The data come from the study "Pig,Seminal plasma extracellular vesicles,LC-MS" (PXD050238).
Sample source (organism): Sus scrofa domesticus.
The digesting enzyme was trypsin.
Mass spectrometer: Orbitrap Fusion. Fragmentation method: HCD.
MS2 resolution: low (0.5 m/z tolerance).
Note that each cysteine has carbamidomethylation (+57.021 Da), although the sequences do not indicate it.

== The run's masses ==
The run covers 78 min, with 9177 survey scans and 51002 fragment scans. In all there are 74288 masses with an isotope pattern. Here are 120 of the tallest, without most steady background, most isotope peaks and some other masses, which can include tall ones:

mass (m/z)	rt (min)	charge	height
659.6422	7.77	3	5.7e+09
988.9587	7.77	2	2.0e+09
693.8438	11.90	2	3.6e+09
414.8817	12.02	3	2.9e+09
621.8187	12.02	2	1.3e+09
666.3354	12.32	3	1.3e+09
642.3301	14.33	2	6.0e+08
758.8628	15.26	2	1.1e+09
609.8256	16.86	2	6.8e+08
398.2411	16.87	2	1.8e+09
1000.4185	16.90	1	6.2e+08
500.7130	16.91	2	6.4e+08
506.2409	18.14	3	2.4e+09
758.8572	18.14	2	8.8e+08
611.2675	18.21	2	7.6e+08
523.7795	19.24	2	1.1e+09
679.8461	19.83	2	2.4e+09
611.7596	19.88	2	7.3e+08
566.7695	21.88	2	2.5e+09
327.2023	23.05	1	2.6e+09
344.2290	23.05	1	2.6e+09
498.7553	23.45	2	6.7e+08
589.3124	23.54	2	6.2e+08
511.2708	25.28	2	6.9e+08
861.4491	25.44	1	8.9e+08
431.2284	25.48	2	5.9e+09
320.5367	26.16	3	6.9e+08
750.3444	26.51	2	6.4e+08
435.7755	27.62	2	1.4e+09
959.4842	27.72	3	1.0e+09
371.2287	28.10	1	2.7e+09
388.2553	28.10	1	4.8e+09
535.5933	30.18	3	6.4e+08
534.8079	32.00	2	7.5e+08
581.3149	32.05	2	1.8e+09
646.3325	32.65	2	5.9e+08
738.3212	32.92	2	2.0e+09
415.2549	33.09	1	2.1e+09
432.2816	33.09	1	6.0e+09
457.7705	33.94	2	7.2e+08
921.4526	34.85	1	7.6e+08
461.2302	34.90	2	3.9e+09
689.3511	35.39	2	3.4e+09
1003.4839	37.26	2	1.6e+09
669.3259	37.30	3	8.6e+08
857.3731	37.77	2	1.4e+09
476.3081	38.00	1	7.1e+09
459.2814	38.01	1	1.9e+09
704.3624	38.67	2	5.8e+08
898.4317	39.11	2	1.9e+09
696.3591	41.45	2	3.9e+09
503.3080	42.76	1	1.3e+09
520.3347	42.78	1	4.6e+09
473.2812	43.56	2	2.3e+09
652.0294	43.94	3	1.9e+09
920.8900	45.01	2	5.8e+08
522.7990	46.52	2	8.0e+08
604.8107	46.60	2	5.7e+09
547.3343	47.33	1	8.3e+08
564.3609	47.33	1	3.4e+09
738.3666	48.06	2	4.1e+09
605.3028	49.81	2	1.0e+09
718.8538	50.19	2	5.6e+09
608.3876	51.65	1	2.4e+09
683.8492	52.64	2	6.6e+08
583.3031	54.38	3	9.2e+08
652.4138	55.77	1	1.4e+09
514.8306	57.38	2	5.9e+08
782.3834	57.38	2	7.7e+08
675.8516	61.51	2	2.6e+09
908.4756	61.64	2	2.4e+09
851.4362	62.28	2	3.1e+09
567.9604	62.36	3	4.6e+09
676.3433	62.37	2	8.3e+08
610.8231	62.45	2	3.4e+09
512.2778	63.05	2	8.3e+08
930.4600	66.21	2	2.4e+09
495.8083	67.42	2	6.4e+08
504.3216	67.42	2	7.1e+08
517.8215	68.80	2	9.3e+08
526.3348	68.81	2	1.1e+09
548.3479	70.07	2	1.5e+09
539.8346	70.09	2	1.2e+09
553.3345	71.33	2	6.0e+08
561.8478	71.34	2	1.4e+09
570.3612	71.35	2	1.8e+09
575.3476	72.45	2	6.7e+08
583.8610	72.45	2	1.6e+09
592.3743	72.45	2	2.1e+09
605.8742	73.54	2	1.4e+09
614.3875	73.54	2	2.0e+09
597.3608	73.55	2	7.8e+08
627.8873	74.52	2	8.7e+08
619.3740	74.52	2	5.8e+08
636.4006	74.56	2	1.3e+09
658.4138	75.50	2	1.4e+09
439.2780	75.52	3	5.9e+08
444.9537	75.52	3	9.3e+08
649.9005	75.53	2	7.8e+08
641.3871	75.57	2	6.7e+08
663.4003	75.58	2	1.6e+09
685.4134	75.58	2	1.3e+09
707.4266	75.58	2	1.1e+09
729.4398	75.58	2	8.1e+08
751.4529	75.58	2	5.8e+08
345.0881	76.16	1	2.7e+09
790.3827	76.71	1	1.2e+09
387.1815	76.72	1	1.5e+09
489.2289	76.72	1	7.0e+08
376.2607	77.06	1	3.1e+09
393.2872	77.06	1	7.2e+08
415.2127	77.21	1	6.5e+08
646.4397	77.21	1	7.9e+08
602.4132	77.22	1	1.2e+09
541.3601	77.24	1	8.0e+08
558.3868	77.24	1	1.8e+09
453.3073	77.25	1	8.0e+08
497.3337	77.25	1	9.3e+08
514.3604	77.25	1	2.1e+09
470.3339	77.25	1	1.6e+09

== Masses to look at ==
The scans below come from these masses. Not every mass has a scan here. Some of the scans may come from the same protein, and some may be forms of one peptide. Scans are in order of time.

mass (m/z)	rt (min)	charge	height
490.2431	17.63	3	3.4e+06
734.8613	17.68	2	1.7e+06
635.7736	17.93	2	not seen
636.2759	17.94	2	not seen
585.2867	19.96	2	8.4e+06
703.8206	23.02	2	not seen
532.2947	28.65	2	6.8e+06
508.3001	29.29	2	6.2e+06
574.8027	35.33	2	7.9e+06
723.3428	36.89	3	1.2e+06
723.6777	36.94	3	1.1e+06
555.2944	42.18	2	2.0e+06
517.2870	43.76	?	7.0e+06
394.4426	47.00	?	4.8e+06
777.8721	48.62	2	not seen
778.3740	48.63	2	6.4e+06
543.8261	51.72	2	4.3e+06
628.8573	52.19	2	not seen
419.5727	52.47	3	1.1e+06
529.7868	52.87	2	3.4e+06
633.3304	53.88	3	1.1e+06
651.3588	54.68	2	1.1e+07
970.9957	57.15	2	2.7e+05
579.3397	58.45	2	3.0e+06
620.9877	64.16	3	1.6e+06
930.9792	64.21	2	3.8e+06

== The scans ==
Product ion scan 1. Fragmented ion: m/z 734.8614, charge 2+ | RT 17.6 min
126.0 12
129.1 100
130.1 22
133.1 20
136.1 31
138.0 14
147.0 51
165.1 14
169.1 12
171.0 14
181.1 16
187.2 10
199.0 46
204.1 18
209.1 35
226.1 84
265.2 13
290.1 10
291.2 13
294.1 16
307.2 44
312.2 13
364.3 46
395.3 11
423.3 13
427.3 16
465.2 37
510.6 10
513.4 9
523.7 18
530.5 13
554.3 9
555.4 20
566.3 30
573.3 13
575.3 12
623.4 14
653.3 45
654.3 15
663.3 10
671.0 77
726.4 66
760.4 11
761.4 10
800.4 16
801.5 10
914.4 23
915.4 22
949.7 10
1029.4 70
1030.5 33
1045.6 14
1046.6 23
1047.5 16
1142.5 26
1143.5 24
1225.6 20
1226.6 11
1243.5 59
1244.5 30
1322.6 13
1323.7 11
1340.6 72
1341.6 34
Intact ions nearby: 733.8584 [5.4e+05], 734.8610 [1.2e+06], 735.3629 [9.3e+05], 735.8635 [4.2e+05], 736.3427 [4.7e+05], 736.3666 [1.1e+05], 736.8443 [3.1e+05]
Call: KPTIDNFSTTGCK
Est. probability: 0.99
Other contenders: none
Annotation: {"y(1)": 147.0, "y(2)": 307.2, "y(3)": 364.3, "y(4)": 465.2, "y(5)": 566.3, "y(6)": 653.3, "y(7)": 800.4, "y(8)": 914.4, "y(9)": 1029.4, "y(10)": 1142.5, "y(11)": 1243.5, "y(12)": 1340.6, "y(12)^2": 671.0, "b(2)": 226.1, "b(5)": 555.4, "b(12)": 1322.6, "y(1)-18": 129.1, "y(2)-17": 290.1, "y(11)-18": 1225.6, "b(2)-17": 209.1, "b(4)-17": 423.3, "y(6) 13C": 654.3, "y(7) 13C": 801.5, "y(9) 13C": 1030.5, "y(10) 13C": 1143.5, "y(11)-18 13C": 1226.6, "y(11) 13C": 1244.5, "b(12) 13C": 1323.7, "y(12) 13C": 1341.6}

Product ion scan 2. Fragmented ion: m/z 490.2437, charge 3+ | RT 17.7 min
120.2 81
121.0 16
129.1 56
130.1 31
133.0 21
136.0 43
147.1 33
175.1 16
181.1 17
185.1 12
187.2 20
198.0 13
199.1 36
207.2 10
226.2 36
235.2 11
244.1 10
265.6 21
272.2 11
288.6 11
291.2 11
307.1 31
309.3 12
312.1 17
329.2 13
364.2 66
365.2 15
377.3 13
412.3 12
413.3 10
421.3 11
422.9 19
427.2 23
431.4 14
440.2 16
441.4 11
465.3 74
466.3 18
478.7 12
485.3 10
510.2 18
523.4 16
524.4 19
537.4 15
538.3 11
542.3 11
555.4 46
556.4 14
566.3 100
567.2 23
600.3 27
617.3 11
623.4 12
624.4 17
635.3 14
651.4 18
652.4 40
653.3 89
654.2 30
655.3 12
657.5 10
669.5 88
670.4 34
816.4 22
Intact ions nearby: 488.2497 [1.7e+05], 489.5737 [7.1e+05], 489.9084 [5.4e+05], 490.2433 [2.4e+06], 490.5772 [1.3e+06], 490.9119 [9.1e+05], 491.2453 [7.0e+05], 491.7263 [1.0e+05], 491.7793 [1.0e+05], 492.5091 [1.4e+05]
The same neutral mass as scan 1, at another charge and at about the same time. Recurring here: scan 1's b(2), b(5), y(1), y(2), y(3), y(4), y(5) and y(6).
Call: KPTIDNFSTTGCK
Est. probability: 0.99
Other contenders: none
Annotation: {"y(1)": 147.1, "y(2)": 307.1, "y(3)": 364.2, "y(4)": 465.3, "y(5)": 566.3, "y(6)": 653.3, "b(2)": 226.2, "b(4)": 440.2, "b(5)": 555.4, "b(6)": 669.5, "b(7)": 816.4, "y(1)-18": 129.1, "b(3)-18": 309.3, "b(5)-18": 537.4, "b(6)-18": 651.4, "imm F": 120.2, "y(3) 13C": 365.2, "y(4) 13C": 466.3, "b(5) 13C": 556.4, "y(5) 13C": 567.2, "y(6) 13C": 654.2, "b(6) 13C": 670.4}

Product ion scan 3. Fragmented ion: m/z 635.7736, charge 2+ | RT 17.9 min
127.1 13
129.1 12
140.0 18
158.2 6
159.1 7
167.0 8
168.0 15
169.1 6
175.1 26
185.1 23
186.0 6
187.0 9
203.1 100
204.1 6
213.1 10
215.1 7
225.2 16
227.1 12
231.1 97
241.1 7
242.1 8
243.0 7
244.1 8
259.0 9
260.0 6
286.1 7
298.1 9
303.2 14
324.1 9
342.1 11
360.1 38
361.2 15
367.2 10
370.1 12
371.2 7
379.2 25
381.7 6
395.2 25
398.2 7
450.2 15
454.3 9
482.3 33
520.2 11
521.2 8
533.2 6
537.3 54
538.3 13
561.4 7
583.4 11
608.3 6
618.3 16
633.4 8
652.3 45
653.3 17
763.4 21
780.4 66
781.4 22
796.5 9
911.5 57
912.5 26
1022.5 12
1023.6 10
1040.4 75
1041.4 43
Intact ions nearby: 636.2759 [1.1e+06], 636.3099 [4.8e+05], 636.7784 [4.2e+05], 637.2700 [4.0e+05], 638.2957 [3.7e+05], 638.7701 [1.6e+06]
Call: TEEMQDSFQR
Est. probability: 0.99
Other contenders: none
Annotation: {"y(1)": 175.1, "y(2)": 303.2, "y(3)": 450.2, "y(4)": 537.3, "y(5)": 652.3, "y(6)": 780.4, "y(7)": 911.5, "y(8)": 1040.4, "b(2)": 231.1, "b(3)": 360.1, "y(1)-17": 158.2, "y(2)-17": 286.1, "y(4)-17": 520.2, "y(6)-17": 763.4, "y(6)-18^2": 381.7, "b(2)-18": 213.1, "b(3)-18": 342.1, "a(2)": 203.1, "y(4) 13C": 538.3, "y(5) 13C": 653.3, "y(6) 13C": 781.4, "y(7) 13C": 912.5, "y(8) 13C": 1041.4}

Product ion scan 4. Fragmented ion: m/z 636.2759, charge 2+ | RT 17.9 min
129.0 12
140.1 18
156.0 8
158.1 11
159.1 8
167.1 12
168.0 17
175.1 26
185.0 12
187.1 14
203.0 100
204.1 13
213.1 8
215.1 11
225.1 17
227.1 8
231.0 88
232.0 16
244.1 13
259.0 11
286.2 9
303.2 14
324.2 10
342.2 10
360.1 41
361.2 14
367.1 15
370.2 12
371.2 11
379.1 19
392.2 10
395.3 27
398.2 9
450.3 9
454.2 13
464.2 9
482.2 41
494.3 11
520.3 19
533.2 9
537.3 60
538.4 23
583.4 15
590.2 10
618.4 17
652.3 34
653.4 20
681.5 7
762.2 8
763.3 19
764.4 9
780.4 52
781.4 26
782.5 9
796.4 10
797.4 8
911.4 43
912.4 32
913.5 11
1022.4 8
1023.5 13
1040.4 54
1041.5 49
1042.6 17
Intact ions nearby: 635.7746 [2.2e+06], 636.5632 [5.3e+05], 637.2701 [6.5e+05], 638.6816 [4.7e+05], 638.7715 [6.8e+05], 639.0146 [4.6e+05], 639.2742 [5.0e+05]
Call: TEEMQDSFQR as its M+1 isotope
Est. probability: 0.99
Other contenders: none
Annotation: {"y(1)": 175.1, "y(2)": 303.2, "y(3)": 450.3, "y(4)": 537.3, "y(5)": 652.3, "y(6)": 780.4, "y(7)": 911.4, "y(8)": 1040.4, "b(2)": 231.0, "b(3)": 360.1, "y(1)-17": 158.1, "y(2)-17": 286.2, "y(4)-17": 520.3, "y(6)-18": 762.2, "y(6)-17": 763.3, "y(8)-18": 1022.4, "b(2)-18": 213.1, "b(3)-18": 342.2, "a(2)": 203.0, "b(3) 13C": 361.2, "y(4) 13C": 538.4, "y(6)-17 13C": 764.4, "y(6) 13C": 781.4, "y(7) 13C": 912.4}

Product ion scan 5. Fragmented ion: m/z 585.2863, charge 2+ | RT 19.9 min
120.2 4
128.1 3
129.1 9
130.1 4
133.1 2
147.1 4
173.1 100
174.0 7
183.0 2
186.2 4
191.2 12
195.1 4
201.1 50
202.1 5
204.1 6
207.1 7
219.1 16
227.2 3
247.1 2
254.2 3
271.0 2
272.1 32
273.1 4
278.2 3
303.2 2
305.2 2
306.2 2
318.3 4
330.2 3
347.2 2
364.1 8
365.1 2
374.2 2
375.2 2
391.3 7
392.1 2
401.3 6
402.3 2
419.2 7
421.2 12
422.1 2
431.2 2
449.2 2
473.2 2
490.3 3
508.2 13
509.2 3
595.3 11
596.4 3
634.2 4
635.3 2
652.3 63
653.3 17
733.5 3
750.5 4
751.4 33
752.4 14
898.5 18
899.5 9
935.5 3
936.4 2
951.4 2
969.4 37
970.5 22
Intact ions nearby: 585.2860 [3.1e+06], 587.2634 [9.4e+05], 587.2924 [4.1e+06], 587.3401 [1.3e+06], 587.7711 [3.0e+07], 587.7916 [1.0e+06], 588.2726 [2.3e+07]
Call: TVAFVGSSGCGK
Est. probability: 0.99
Other contenders: none
Annotation: {"y(1)": 147.1, "y(2)": 204.1, "y(3)": 364.1, "y(4)": 421.2, "y(5)": 508.2, "y(6)": 595.3, "y(7)": 652.3, "y(8)": 751.4, "y(9)": 898.5, "y(10)": 969.4, "b(2)": 201.1, "b(3)": 272.1, "b(4)": 419.2, "y(1)-18": 129.1, "y(2)-18": 186.2, "y(7)-18": 634.2, "y(10)-18": 951.4, "b(3)-18": 254.2, "b(4)-18": 401.3, "a(2)": 173.1, "a(4)": 391.3, "imm F": 120.2, "y(3) 13C": 365.1, "b(4)-18 13C": 402.3, "y(4) 13C": 422.1, "y(5) 13C": 509.2, "y(6) 13C": 596.4, "y(7) 13C": 653.3, "y(8) 13C": 752.4, "y(9) 13C": 899.5, "y(10) 13C": 970.5}

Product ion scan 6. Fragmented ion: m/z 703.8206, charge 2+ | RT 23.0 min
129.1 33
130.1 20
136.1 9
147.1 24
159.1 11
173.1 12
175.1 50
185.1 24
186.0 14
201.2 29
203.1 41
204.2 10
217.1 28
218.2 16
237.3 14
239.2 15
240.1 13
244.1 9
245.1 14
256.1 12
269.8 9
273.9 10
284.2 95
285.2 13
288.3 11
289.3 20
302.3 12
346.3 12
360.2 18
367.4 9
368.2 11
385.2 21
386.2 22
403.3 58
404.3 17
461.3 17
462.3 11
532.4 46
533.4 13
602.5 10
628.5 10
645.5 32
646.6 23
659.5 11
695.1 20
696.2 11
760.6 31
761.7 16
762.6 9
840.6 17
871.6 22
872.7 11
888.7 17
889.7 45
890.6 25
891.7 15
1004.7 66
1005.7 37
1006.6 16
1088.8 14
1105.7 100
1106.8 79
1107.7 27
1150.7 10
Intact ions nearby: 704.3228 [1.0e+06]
Call: DSVTDEDIENAAK
Est. probability: 0.99
Other contenders: none
Annotation: {"y(1)": 147.1, "y(3)": 289.3, "y(5)": 532.4, "y(6)": 645.5, "y(7)": 760.6, "y(8)": 889.7, "y(9)": 1004.7, "y(10)": 1105.7, "b(2)": 203.1, "b(3)": 302.3, "y(1)-18": 129.1, "y(2)-17": 201.2, "y(6)-17": 628.5, "y(8)-18": 871.6, "b(2)-18": 185.1, "b(3)-18": 284.2, "a(2)": 175.1, "b(4)-18 or y(4)-18": 385.2, "y(4)-17 or b(4)-17": 386.2, "y(4) or b(4)": 403.3, "prec-18^2": 695.1, "y(5) 13C": 533.4, "y(7) 13C": 761.7, "y(8)-18 13C": 872.7, "y(8) 13C": 890.6, "y(9) 13C": 1005.7, "y(10) 13C": 1106.8}

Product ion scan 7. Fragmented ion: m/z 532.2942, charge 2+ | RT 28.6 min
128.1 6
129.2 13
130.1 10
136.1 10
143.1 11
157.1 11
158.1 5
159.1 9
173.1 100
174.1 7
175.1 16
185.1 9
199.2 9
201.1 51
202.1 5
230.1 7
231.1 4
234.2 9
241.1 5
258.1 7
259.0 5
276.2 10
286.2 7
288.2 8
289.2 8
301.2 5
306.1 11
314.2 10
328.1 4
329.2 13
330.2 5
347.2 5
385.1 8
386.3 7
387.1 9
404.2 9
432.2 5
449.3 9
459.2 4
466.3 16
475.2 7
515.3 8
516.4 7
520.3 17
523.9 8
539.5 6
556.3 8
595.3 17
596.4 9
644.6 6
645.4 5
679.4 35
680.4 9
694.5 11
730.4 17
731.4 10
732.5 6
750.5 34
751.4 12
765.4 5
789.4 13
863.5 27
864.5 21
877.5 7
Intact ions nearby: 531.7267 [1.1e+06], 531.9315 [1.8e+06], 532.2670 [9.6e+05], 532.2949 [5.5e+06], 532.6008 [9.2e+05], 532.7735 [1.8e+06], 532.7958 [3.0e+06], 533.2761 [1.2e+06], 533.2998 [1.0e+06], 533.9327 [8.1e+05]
Call: TVIAFGAQEK
Est. probability: 0.99
Other contenders: none
Annotation: {"y(2)": 276.2, "y(3)": 404.2, "y(4)": 475.2, "y(6)": 679.4, "y(7)": 750.5, "y(8)": 863.5, "y(8)^2": 432.2, "b(2)": 201.1, "b(3)": 314.2, "y(1)-18": 129.2, "y(3)-17": 387.1, "a(2)": 173.1, "a(3)": 286.2, "y(6) 13C": 680.4, "y(7) 13C": 751.4}

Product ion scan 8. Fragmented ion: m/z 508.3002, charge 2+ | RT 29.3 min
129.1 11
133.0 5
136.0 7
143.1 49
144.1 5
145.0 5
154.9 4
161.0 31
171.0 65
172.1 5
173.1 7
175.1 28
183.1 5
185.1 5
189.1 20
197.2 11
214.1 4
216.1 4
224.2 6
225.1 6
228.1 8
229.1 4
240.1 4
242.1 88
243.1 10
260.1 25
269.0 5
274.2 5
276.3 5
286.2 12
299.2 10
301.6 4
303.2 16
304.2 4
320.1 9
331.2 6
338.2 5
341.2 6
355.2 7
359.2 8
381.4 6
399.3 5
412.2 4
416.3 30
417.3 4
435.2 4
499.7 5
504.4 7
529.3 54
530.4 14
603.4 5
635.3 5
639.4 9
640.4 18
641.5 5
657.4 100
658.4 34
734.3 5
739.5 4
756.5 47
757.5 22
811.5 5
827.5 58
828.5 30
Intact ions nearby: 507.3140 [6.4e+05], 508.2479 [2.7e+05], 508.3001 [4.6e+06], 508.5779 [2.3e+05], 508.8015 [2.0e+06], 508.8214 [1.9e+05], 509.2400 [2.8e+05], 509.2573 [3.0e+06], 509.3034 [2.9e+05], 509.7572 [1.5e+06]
Call: STAVQLLQR
Est. probability: 0.99
Other contenders: none
Annotation: {"y(1)": 175.1, "y(2)": 303.2, "y(3)": 416.3, "y(4)": 529.3, "y(5)": 657.4, "y(6)": 756.5, "y(7)": 827.5, "b(2)": 189.1, "b(3)": 260.1, "b(4)": 359.2, "y(2)-17": 286.2, "y(3)-17": 399.3, "y(5)-18": 639.4, "y(5)-17": 640.4, "y(6)-17": 739.5, "b(2)-18": 171.0, "b(3)-18": 242.1, "b(4)-18": 341.2, "a(2)": 161.0, "a(4)": 331.2, "y(3) 13C": 417.3, "y(4) 13C": 530.4, "y(5)-17 13C": 641.5, "y(5) 13C": 658.4, "y(6) 13C": 757.5, "y(7) 13C": 828.5}

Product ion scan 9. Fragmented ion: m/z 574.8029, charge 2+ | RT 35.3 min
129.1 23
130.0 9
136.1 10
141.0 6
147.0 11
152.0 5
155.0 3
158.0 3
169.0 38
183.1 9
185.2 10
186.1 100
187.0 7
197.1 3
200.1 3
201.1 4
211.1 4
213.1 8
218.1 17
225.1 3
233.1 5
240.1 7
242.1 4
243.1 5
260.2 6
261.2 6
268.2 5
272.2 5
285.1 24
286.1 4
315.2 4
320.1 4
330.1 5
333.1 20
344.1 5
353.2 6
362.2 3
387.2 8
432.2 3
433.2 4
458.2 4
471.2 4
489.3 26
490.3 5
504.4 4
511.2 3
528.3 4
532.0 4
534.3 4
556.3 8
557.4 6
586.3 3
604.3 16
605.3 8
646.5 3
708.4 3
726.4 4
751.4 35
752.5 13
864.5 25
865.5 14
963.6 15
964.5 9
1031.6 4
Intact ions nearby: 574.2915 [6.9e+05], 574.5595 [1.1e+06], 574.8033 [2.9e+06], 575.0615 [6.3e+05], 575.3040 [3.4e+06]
Call: GQVLFDGVDAK
Est. probability: 0.99
Other contenders: none
Annotation: {"y(1)": 147.0, "y(2)": 218.1, "y(3)": 333.1, "y(4)": 432.2, "y(5)": 489.3, "y(6)": 604.3, "y(7)": 751.4, "y(8)": 864.5, "y(9)": 963.6, "b(2)": 186.1, "b(3)": 285.1, "y(1)-18": 129.1, "y(2)-18": 200.1, "y(2)-17": 201.1, "y(3)-18": 315.2, "y(5)-18": 471.2, "y(6)-18": 586.3, "b(2)-17": 169.0, "b(3)-17": 268.2, "b(5)-17": 528.3, "a(2)": 158.0, "y(5) 13C": 490.3, "y(6) 13C": 605.3, "y(7) 13C": 752.5, "y(8) 13C": 865.5, "y(9) 13C": 964.5}

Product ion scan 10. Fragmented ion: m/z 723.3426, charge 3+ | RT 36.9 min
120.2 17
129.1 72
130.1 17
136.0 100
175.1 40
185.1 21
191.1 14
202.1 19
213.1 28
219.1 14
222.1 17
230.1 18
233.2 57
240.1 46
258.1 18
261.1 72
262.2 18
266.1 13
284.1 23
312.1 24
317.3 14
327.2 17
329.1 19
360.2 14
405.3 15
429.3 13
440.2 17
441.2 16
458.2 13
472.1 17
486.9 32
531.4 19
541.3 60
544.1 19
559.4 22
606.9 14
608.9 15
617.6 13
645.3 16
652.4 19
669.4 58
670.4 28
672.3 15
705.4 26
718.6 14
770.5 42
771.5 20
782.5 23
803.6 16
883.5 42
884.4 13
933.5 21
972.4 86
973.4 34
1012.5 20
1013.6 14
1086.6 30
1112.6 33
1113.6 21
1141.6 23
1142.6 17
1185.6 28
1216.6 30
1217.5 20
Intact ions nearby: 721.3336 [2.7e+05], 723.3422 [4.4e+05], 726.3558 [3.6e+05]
Call: EKAFEQMYEETLQTQHR
Est. probability: 0.99
Other contenders: none
Annotation: {"y(1)": 175.1, "y(2)": 312.1, "y(3)": 440.2, "y(4)": 541.3, "y(5)": 669.4, "y(7)": 883.5, "y(8)": 1012.5, "y(9)": 1141.6, "y(11)^2": 718.6, "b(2)": 258.1, "b(3)": 329.1, "b(2)-18": 240.1, "b(4)-18": 458.2, "a(6)": 705.4, "y(6) or y(12)^2": 782.5, "imm F": 120.2, "imm Y": 136.0, "y(5) 13C": 670.4, "y(7) 13C": 884.4, "y(8) 13C": 1013.6, "y(9) 13C": 1142.6}

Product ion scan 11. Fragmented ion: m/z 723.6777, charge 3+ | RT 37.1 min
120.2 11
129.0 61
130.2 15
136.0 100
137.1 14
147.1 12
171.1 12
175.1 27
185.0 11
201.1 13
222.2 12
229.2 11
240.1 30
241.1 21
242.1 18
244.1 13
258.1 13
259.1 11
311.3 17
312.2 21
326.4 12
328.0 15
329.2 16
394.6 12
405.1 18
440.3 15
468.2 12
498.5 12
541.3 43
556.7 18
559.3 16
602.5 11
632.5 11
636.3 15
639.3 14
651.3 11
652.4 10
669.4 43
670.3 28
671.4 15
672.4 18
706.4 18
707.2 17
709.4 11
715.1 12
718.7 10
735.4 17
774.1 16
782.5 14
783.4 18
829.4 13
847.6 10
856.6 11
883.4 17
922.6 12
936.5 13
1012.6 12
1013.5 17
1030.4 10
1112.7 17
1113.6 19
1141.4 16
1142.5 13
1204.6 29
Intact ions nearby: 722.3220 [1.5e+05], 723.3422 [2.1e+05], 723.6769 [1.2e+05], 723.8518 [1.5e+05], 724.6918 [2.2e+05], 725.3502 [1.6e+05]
Call: EKAFEQMYEETLQTQHR as its M+1 isotope
Est. probability: 0.99
Other contenders: none
Annotation: {"y(1)": 175.1, "y(2)": 312.2, "y(3)": 440.3, "y(4)": 541.3, "y(5)": 669.4, "y(7)": 883.4, "y(8)": 1012.6, "y(9)": 1141.4, "b(2)": 258.1, "b(3)": 329.2, "y(5)-18": 651.3, "b(2)-18": 240.1, "y(6) or y(12)^2": 782.5, "imm Y": 136.0, "y(9) 13C": 1142.5}

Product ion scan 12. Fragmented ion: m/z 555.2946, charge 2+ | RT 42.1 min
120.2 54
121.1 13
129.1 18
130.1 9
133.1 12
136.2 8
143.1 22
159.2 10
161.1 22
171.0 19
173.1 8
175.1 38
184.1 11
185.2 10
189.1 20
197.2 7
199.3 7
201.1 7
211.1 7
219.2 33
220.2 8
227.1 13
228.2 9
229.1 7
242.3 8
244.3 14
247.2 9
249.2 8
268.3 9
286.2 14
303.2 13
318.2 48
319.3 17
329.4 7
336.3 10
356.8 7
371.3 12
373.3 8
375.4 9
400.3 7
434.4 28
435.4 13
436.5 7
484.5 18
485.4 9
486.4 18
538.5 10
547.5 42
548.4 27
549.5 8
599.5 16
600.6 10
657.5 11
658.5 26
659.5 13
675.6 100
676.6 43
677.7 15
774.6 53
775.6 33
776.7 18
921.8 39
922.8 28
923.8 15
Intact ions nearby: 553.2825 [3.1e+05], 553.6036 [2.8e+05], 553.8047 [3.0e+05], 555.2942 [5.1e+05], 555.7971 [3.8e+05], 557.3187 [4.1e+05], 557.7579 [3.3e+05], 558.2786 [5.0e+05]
Call: STFVQLMQR
Est. probability: 0.99
Other contenders: none
Annotation: {"y(1)": 175.1, "y(3)": 434.4, "y(4)": 547.5, "y(5)": 675.6, "y(6)": 774.6, "y(7)": 921.8, "b(3)": 336.3, "b(3)-18": 318.2, "b(6)-18 or y(5)-17": 658.5, "imm F": 120.2, "y(6) 13C": 775.6, "y(7) 13C": 922.8}

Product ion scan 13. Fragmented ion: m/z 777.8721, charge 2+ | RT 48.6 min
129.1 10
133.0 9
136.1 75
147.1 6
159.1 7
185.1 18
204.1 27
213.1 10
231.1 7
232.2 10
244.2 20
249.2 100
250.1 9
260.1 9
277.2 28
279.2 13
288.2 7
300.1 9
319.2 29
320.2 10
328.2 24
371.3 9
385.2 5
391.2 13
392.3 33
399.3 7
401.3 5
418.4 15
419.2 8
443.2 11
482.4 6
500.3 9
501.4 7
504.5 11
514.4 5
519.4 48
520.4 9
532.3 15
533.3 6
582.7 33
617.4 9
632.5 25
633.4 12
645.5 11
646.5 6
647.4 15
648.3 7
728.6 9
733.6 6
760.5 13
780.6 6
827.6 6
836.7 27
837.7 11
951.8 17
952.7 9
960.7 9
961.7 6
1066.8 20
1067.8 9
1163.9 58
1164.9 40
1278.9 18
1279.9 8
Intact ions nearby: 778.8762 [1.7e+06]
Call: LYDPDDGFITVDGK
Est. probability: 0.99
Other contenders: none
Annotation: {"y(1)": 147.1, "y(2)": 204.1, "y(3)": 319.2, "y(4)": 418.4, "y(5)": 519.4, "y(6)": 632.5, "y(8)": 836.7, "y(9)": 951.8, "y(10)": 1066.8, "y(11)": 1163.9, "y(11)^2": 582.7, "y(12)": 1278.9, "b(2)": 277.2, "b(3)": 392.3, "y(1)-18": 129.1, "y(4)-17": 401.3, "a(2)": 249.2, "imm Y": 136.1, "y(5) 13C": 520.4, "y(6) 13C": 633.4, "y(8) 13C": 837.7, "y(9) 13C": 952.7, "y(10) 13C": 1067.8, "y(11) 13C": 1164.9, "y(12) 13C": 1279.9}

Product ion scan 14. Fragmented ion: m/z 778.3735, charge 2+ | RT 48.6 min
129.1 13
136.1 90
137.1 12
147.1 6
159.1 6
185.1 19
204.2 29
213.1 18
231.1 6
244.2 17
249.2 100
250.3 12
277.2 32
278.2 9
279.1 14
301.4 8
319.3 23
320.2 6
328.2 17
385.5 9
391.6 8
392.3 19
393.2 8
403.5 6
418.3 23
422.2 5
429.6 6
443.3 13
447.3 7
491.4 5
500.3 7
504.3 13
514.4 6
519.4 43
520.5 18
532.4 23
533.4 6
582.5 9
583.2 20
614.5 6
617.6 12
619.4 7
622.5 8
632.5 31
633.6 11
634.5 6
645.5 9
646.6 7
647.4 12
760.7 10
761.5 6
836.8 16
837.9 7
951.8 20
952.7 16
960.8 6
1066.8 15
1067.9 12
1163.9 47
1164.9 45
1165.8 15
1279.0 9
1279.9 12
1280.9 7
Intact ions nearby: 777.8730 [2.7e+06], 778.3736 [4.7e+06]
Call: LYDPDDGFITVDGK as its M+1 isotope
Est. probability: 0.99
Other contenders: none
Annotation: {"y(1)": 147.1, "y(2)": 204.2, "y(3)": 319.3, "y(4)": 418.3, "y(5)": 519.4, "y(6)": 632.5, "y(8)": 836.8, "y(9)": 951.8, "y(10)": 1066.8, "y(11)": 1163.9, "y(11)^2": 582.5, "b(2)": 277.2, "b(3)": 392.3, "y(1)-18": 129.1, "y(3)-18": 301.4, "y(6)-18": 614.5, "a(2)": 249.2, "imm Y": 136.1, "y(5) 13C": 520.5, "y(6) 13C": 633.6, "y(8) 13C": 837.9, "y(10) 13C": 1067.9}

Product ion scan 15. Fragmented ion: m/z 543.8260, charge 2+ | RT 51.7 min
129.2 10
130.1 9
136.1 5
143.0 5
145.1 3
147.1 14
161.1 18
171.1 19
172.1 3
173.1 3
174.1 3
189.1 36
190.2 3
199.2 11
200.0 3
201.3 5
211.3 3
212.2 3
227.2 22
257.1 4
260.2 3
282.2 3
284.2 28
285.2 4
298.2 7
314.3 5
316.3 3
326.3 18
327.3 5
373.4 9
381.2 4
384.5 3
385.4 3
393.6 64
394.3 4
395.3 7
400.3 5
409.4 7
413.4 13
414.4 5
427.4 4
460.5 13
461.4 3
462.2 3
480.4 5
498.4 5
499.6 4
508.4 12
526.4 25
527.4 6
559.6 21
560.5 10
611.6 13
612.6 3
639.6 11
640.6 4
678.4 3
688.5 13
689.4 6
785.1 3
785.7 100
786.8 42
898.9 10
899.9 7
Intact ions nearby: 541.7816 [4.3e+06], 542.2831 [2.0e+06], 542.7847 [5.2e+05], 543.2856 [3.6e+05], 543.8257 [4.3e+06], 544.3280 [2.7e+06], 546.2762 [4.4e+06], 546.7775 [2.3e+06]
Call: TSLPEVSLLK
Est. probability: 0.99
Other contenders: none
Annotation: {"y(1)": 147.1, "y(2)": 260.2, "y(3)": 373.4, "y(4)": 460.5, "y(5)": 559.6, "y(6)": 688.5, "y(7)": 785.7, "y(7)^2": 393.6, "y(8)": 898.9, "b(2)": 189.1, "y(1)-18": 129.2, "b(2)-18": 171.1, "b(3)-18": 284.2, "a(2)": 161.1, "y(4) 13C": 461.4, "y(5) 13C": 560.5, "y(6) 13C": 689.4, "y(7) 13C": 786.8, "y(8) 13C": 899.9}

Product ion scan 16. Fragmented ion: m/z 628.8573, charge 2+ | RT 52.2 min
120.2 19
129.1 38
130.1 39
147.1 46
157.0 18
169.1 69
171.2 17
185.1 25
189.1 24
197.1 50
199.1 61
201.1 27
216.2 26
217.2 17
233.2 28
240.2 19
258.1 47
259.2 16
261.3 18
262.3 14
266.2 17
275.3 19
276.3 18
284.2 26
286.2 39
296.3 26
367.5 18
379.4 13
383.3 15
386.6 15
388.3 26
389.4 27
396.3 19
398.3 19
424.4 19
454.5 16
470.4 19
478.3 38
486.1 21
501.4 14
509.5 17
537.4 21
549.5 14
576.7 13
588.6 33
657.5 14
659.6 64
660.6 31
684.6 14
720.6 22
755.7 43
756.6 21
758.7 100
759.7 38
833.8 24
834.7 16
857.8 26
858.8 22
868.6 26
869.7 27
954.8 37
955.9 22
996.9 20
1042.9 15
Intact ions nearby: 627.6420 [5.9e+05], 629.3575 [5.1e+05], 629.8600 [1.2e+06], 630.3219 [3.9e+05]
Call: SGAAHLFALLEK
Est. probability: 0.99
Other contenders: none
Annotation: {"y(1)": 147.1, "y(3)": 389.4, "y(6)": 720.6, "y(7)": 833.8, "y(8)^2": 486.1, "b(3)": 216.2, "b(5)": 424.4, "b(6)": 537.4, "b(7)": 684.6, "b(8)": 755.7, "b(9)": 868.6, "a(5)": 396.3, "imm F": 120.2, "b(8) 13C": 756.6, "y(7) 13C": 834.7}

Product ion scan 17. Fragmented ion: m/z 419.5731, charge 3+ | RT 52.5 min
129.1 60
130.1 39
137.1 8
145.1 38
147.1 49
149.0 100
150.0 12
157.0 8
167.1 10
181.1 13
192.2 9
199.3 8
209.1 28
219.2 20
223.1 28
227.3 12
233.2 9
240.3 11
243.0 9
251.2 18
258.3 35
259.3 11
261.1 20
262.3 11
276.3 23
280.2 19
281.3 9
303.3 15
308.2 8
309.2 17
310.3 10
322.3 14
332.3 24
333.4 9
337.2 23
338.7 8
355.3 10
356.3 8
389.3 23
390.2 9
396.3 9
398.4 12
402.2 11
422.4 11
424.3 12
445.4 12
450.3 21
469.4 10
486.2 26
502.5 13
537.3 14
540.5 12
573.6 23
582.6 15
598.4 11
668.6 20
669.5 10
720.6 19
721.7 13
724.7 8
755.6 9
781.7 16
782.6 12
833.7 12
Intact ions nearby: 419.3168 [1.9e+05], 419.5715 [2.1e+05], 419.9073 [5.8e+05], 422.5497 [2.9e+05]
Same neutral mass as scan 16, at another charge and at about the same time. Recurring here: that scan's b(5), b(6), b(8), y(1), y(3), y(6), y(7) and y(8)^2.
Call: SGAAHLFALLEK
Est. probability: 0.99
Other contenders: none
Annotation: {"y(1)": 147.1, "y(2)": 276.3, "y(3)": 389.3, "y(4)": 502.5, "y(5)": 573.6, "y(6)": 720.6, "y(7)": 833.7, "y(8)^2": 486.2, "b(2)": 145.1, "b(5)": 424.3, "b(6)": 537.3, "b(8)": 755.6, "y(1)-18": 129.1, "y(2)-18": 258.3, "b(3)-17": 199.3}

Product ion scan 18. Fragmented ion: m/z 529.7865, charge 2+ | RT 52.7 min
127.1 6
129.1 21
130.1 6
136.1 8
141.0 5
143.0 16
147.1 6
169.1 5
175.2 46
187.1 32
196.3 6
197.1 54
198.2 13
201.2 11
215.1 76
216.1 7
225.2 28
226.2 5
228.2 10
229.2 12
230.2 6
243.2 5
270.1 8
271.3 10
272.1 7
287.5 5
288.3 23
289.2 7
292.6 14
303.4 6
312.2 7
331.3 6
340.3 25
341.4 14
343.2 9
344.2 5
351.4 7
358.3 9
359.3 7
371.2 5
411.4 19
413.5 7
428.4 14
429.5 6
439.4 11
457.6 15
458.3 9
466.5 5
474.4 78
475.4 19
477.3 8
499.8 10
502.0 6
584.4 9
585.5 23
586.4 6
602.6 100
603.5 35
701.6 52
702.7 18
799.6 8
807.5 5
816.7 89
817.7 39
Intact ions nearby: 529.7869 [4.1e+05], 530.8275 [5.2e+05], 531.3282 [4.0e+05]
Call: ELN(deam)VQWLR
Est. probability: 0.99
Other contenders: none
Annotation: {"y(1)": 175.2, "y(2)": 288.3, "y(3)": 474.4, "y(4)": 602.6, "y(5)": 701.6, "y(5)^2": 351.4, "y(6)": 816.7, "b(2)": 243.2, "b(3)": 358.3, "b(5)": 585.5, "y(6)-17": 799.6, "b(2)-18": 225.2, "b(3)-18": 340.3, "b(4)-18": 439.4, "b(4) or y(3)-17": 457.6, "y(3) 13C": 475.4, "b(5) 13C": 586.4, "y(4) 13C": 603.5, "y(5) 13C": 702.7, "y(6) 13C": 817.7}

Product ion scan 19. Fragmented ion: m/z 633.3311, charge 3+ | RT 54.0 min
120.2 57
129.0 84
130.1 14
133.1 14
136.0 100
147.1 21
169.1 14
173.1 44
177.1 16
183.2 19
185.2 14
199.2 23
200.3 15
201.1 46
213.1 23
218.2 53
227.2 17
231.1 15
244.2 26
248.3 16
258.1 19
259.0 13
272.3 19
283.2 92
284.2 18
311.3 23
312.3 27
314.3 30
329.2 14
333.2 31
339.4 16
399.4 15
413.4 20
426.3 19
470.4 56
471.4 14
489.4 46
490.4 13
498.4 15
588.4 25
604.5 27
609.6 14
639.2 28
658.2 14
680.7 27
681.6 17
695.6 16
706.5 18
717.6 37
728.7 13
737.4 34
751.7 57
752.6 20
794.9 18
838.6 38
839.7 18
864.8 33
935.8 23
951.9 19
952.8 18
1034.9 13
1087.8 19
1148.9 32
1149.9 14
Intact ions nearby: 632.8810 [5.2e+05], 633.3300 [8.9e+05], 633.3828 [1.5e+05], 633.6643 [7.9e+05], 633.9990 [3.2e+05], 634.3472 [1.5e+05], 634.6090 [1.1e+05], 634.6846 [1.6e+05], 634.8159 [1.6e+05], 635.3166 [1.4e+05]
Relative to scan 9, the neutral mass is about 749.38 Da heavier. Recurring here: that scan's y(2), y(3), y(5), y(6), y(7) and y(8). Moved by the same mass: scan 9's b(2) to 935.8 (b(8) here), b(3) to 1034.9 (b(9) here).
Call: FYDPVKGQVLFDGVDAK
Est. probability: 0.99
Other contenders: none
Annotation: {"y(2)": 218.2, "y(3)": 333.2, "y(5)": 489.4, "y(6)": 604.5, "y(7)": 751.7, "y(8)": 864.8, "y(11)": 1148.9, "y(14)^2": 737.4, "y(15)^2": 794.9, "b(2)": 311.3, "b(3)": 426.3, "b(8)": 935.8, "b(9)": 1034.9, "y(12)^2 or b(11)-18^2": 639.2, "imm F": 120.2, "imm Y": 136.0, "y(5) 13C": 490.4, "y(7) 13C": 752.6, "y(11) 13C": 1149.9}

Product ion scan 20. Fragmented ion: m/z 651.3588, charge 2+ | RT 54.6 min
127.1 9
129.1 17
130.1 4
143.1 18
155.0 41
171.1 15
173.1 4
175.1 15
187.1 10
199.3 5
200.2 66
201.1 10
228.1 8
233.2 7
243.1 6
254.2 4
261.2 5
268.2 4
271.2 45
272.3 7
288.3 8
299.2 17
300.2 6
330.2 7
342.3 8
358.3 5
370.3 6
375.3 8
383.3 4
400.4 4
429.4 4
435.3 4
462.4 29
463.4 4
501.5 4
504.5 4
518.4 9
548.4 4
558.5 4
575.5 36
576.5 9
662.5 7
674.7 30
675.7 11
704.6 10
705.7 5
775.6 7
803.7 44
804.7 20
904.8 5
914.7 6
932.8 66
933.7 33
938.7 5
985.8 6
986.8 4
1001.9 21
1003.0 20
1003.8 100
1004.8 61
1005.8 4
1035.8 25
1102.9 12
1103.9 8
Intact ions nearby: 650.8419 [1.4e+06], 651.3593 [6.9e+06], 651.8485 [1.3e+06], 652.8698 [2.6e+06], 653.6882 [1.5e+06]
Call: AGAVAEEVLSSIR
Est. probability: 0.99
Other contenders: none
Annotation: {"y(1)": 175.1, "y(2)": 288.3, "y(3)": 375.3, "y(4)": 462.4, "y(5)": 575.5, "y(6)": 674.7, "y(7)": 803.7, "y(8)": 932.8, "y(9)": 1003.8, "y(10)": 1102.9, "b(2)": 129.1, "b(3)": 200.2, "b(4)": 299.2, "b(5)": 370.3, "y(3)-17": 358.3, "y(5)-17": 558.5, "y(8)-18": 914.7, "a(5)": 342.3, "a(4) or y(2)-17": 271.2, "y(4) 13C": 463.4, "y(5) 13C": 576.5, "y(6) 13C": 675.7, "y(7) 13C": 804.7, "y(8) 13C": 933.7, "y(9) 13C": 1004.8, "y(10) 13C": 1103.9}

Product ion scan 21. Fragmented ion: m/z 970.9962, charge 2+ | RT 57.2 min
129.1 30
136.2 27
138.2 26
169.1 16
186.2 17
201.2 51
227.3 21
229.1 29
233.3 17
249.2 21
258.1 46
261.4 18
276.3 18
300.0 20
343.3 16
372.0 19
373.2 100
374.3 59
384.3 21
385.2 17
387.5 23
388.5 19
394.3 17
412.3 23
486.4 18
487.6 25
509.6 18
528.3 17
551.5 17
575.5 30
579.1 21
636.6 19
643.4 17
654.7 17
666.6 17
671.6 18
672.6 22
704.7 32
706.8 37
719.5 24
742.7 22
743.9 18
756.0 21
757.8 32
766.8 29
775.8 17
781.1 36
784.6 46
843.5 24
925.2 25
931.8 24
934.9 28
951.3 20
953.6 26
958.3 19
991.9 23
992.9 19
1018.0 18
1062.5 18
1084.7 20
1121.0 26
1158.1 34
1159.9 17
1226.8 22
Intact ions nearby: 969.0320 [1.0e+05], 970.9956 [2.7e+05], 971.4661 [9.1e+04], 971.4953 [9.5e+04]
Call: no reliable match

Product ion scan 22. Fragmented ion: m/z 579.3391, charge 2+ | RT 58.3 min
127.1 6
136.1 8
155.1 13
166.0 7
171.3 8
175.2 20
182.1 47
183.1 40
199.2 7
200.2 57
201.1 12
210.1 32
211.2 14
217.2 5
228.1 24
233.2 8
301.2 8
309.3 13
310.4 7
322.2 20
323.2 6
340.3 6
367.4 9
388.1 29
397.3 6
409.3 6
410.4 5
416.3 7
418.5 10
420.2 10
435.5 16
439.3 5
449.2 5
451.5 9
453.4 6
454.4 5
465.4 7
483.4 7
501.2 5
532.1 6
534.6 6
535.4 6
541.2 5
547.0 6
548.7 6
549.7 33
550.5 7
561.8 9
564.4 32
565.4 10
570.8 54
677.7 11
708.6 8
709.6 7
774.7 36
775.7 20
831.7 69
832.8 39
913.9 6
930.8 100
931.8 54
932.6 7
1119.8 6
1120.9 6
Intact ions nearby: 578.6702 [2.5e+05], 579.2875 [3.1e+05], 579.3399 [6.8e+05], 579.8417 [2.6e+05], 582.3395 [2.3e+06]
Call: QVVGPIEIFR
Est. probability: 0.99
Other contenders: none
Annotation: {"y(1)": 175.2, "y(2)": 322.2, "y(3)": 435.5, "y(4)": 564.4, "y(5)": 677.7, "y(6)": 774.7, "y(6)^2": 388.1, "y(7)": 831.7, "y(8)": 930.8, "b(2)": 228.1, "y(3)-17": 418.5, "b(3)-18": 309.3, "b(4)-17": 367.4, "a(2)": 200.2, "a(5)": 453.4, "prec-18^2": 570.8, "y(4) 13C": 565.4, "y(6) 13C": 775.7, "y(7) 13C": 832.8, "y(8) 13C": 931.8}

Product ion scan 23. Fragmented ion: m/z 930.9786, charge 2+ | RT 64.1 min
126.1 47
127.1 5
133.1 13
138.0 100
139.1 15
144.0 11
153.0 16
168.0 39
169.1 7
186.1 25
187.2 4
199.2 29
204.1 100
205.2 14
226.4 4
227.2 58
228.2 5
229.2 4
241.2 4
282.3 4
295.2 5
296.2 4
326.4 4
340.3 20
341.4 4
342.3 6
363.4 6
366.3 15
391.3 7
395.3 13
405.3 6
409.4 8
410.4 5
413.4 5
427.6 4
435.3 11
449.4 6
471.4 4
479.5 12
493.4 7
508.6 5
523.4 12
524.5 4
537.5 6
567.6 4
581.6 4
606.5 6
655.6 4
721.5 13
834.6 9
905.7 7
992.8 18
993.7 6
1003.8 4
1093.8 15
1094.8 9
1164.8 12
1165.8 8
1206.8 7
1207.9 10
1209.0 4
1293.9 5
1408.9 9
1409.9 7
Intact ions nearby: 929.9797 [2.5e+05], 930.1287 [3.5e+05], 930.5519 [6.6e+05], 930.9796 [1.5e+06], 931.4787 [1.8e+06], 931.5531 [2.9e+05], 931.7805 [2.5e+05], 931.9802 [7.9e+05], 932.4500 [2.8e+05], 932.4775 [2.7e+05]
Call: ILLLDEATSALDNESEK
Est. probability: 0.99
Other contenders: none
Annotation: {"y(3)": 363.4, "y(5)": 606.5, "y(6)": 721.5, "y(7)": 834.6, "y(8)": 905.7, "y(9)": 992.8, "y(10)": 1093.8, "y(11)": 1164.8, "y(12)": 1293.9, "y(13)": 1408.9, "b(2)": 227.2, "b(3)": 340.3, "a(2)": 199.2, "y(9) 13C": 993.7, "y(10) 13C": 1094.8, "y(11) 13C": 1165.8, "y(13) 13C": 1409.9}

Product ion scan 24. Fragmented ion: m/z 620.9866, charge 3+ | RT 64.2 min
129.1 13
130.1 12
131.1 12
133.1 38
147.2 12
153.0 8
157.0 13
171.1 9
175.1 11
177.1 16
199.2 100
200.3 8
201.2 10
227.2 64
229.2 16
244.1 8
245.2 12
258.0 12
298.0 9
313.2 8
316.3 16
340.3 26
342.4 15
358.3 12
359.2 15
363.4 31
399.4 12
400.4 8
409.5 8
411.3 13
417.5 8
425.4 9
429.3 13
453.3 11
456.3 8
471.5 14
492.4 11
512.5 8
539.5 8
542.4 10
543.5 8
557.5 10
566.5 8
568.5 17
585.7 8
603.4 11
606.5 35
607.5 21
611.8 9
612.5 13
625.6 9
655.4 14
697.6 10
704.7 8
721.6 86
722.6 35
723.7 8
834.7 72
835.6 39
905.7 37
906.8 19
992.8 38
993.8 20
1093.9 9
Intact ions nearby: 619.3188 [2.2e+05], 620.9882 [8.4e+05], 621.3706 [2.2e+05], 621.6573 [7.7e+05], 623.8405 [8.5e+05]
Same neutral mass as scan 23, in a different charge state and at about the same time. Shared peaks include scan 23's b(2), y(3), y(5), y(6), y(7), y(8), y(9) and y(10).
Call: ILLLDEATSALDNESEK
Est. probability: 0.99
Other contenders: none
Annotation: {"y(1)": 147.2, "y(3)": 363.4, "y(4)": 492.4, "y(5)": 606.5, "y(6)": 721.6, "y(7)": 834.7, "y(8)": 905.7, "y(9)": 992.8, "y(10)": 1093.9, "b(2)": 227.2, "b(5)": 568.5, "b(6)": 697.6, "a(2)": 199.2, "y(8)^2 or b(4)": 453.3, "y(6) 13C": 722.6, "y(7) 13C": 835.6, "y(8) 13C": 906.8, "y(9) 13C": 993.8}

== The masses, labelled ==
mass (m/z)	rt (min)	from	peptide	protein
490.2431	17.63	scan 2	KPTIDNFSTTGCK	ABCB5
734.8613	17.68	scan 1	KPTIDNFSTTGCK	ABCB5
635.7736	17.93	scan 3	TEEMQDSFQR	ABCB5
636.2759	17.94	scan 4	TEEMQDSFQR as its M+1 isotope	ABCB5
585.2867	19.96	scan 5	TVAFVGSSGCGK	ABCB5
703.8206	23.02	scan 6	DSVTDEDIENAAK	ABCB5
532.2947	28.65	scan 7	TVIAFGAQEK	ABCB5
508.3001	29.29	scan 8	STAVQLLQR	ABCB5
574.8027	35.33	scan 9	GQVLFDGVDAK	ABCB5
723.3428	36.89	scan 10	EKAFEQMYEETLQTQHR	ABCB5
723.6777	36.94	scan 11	EKAFEQMYEETLQTQHR as its M+1 isotope	ABCB5
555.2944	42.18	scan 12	STFVQLMQR	ABCB5
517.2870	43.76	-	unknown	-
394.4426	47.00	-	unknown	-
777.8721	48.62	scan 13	LYDPDDGFITVDGK	ABCB5
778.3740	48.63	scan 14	LYDPDDGFITVDGK as its M+1 isotope	ABCB5
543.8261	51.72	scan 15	TSLPEVSLLK	ABCB5
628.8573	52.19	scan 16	SGAAHLFALLEK	ABCB5
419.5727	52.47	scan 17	SGAAHLFALLEK	ABCB5
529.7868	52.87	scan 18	ELN(deam)VQWLR	ABCB5
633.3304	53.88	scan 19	FYDPVKGQVLFDGVDAK	ABCB5
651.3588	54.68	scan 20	AGAVAEEVLSSIR	ABCB5
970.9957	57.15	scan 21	unknown	-
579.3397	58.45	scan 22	QVVGPIEIFR	ABCB5
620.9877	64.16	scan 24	ILLLDEATSALDNESEK	ABCB5
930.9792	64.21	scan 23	ILLLDEATSALDNESEK	ABCB5

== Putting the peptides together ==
- Scans 1, 2, 3, 4, 5, 6, 7, 8, 9, 10, 11, 12, 13, 14, 15, 16, 17, 18, 19, 20, 22, 23 and 24: 17 peptides of ATP-binding cassette sub-family B member 5 (ABCB5, A0A8D1ND96). These scans cover residues 7-16, 29-38, 242-264, 366-378, 428-450, 487-499, 670-679, 892-908, 982-993, 1044-1089 and 1175-1191 of its 1256 residues.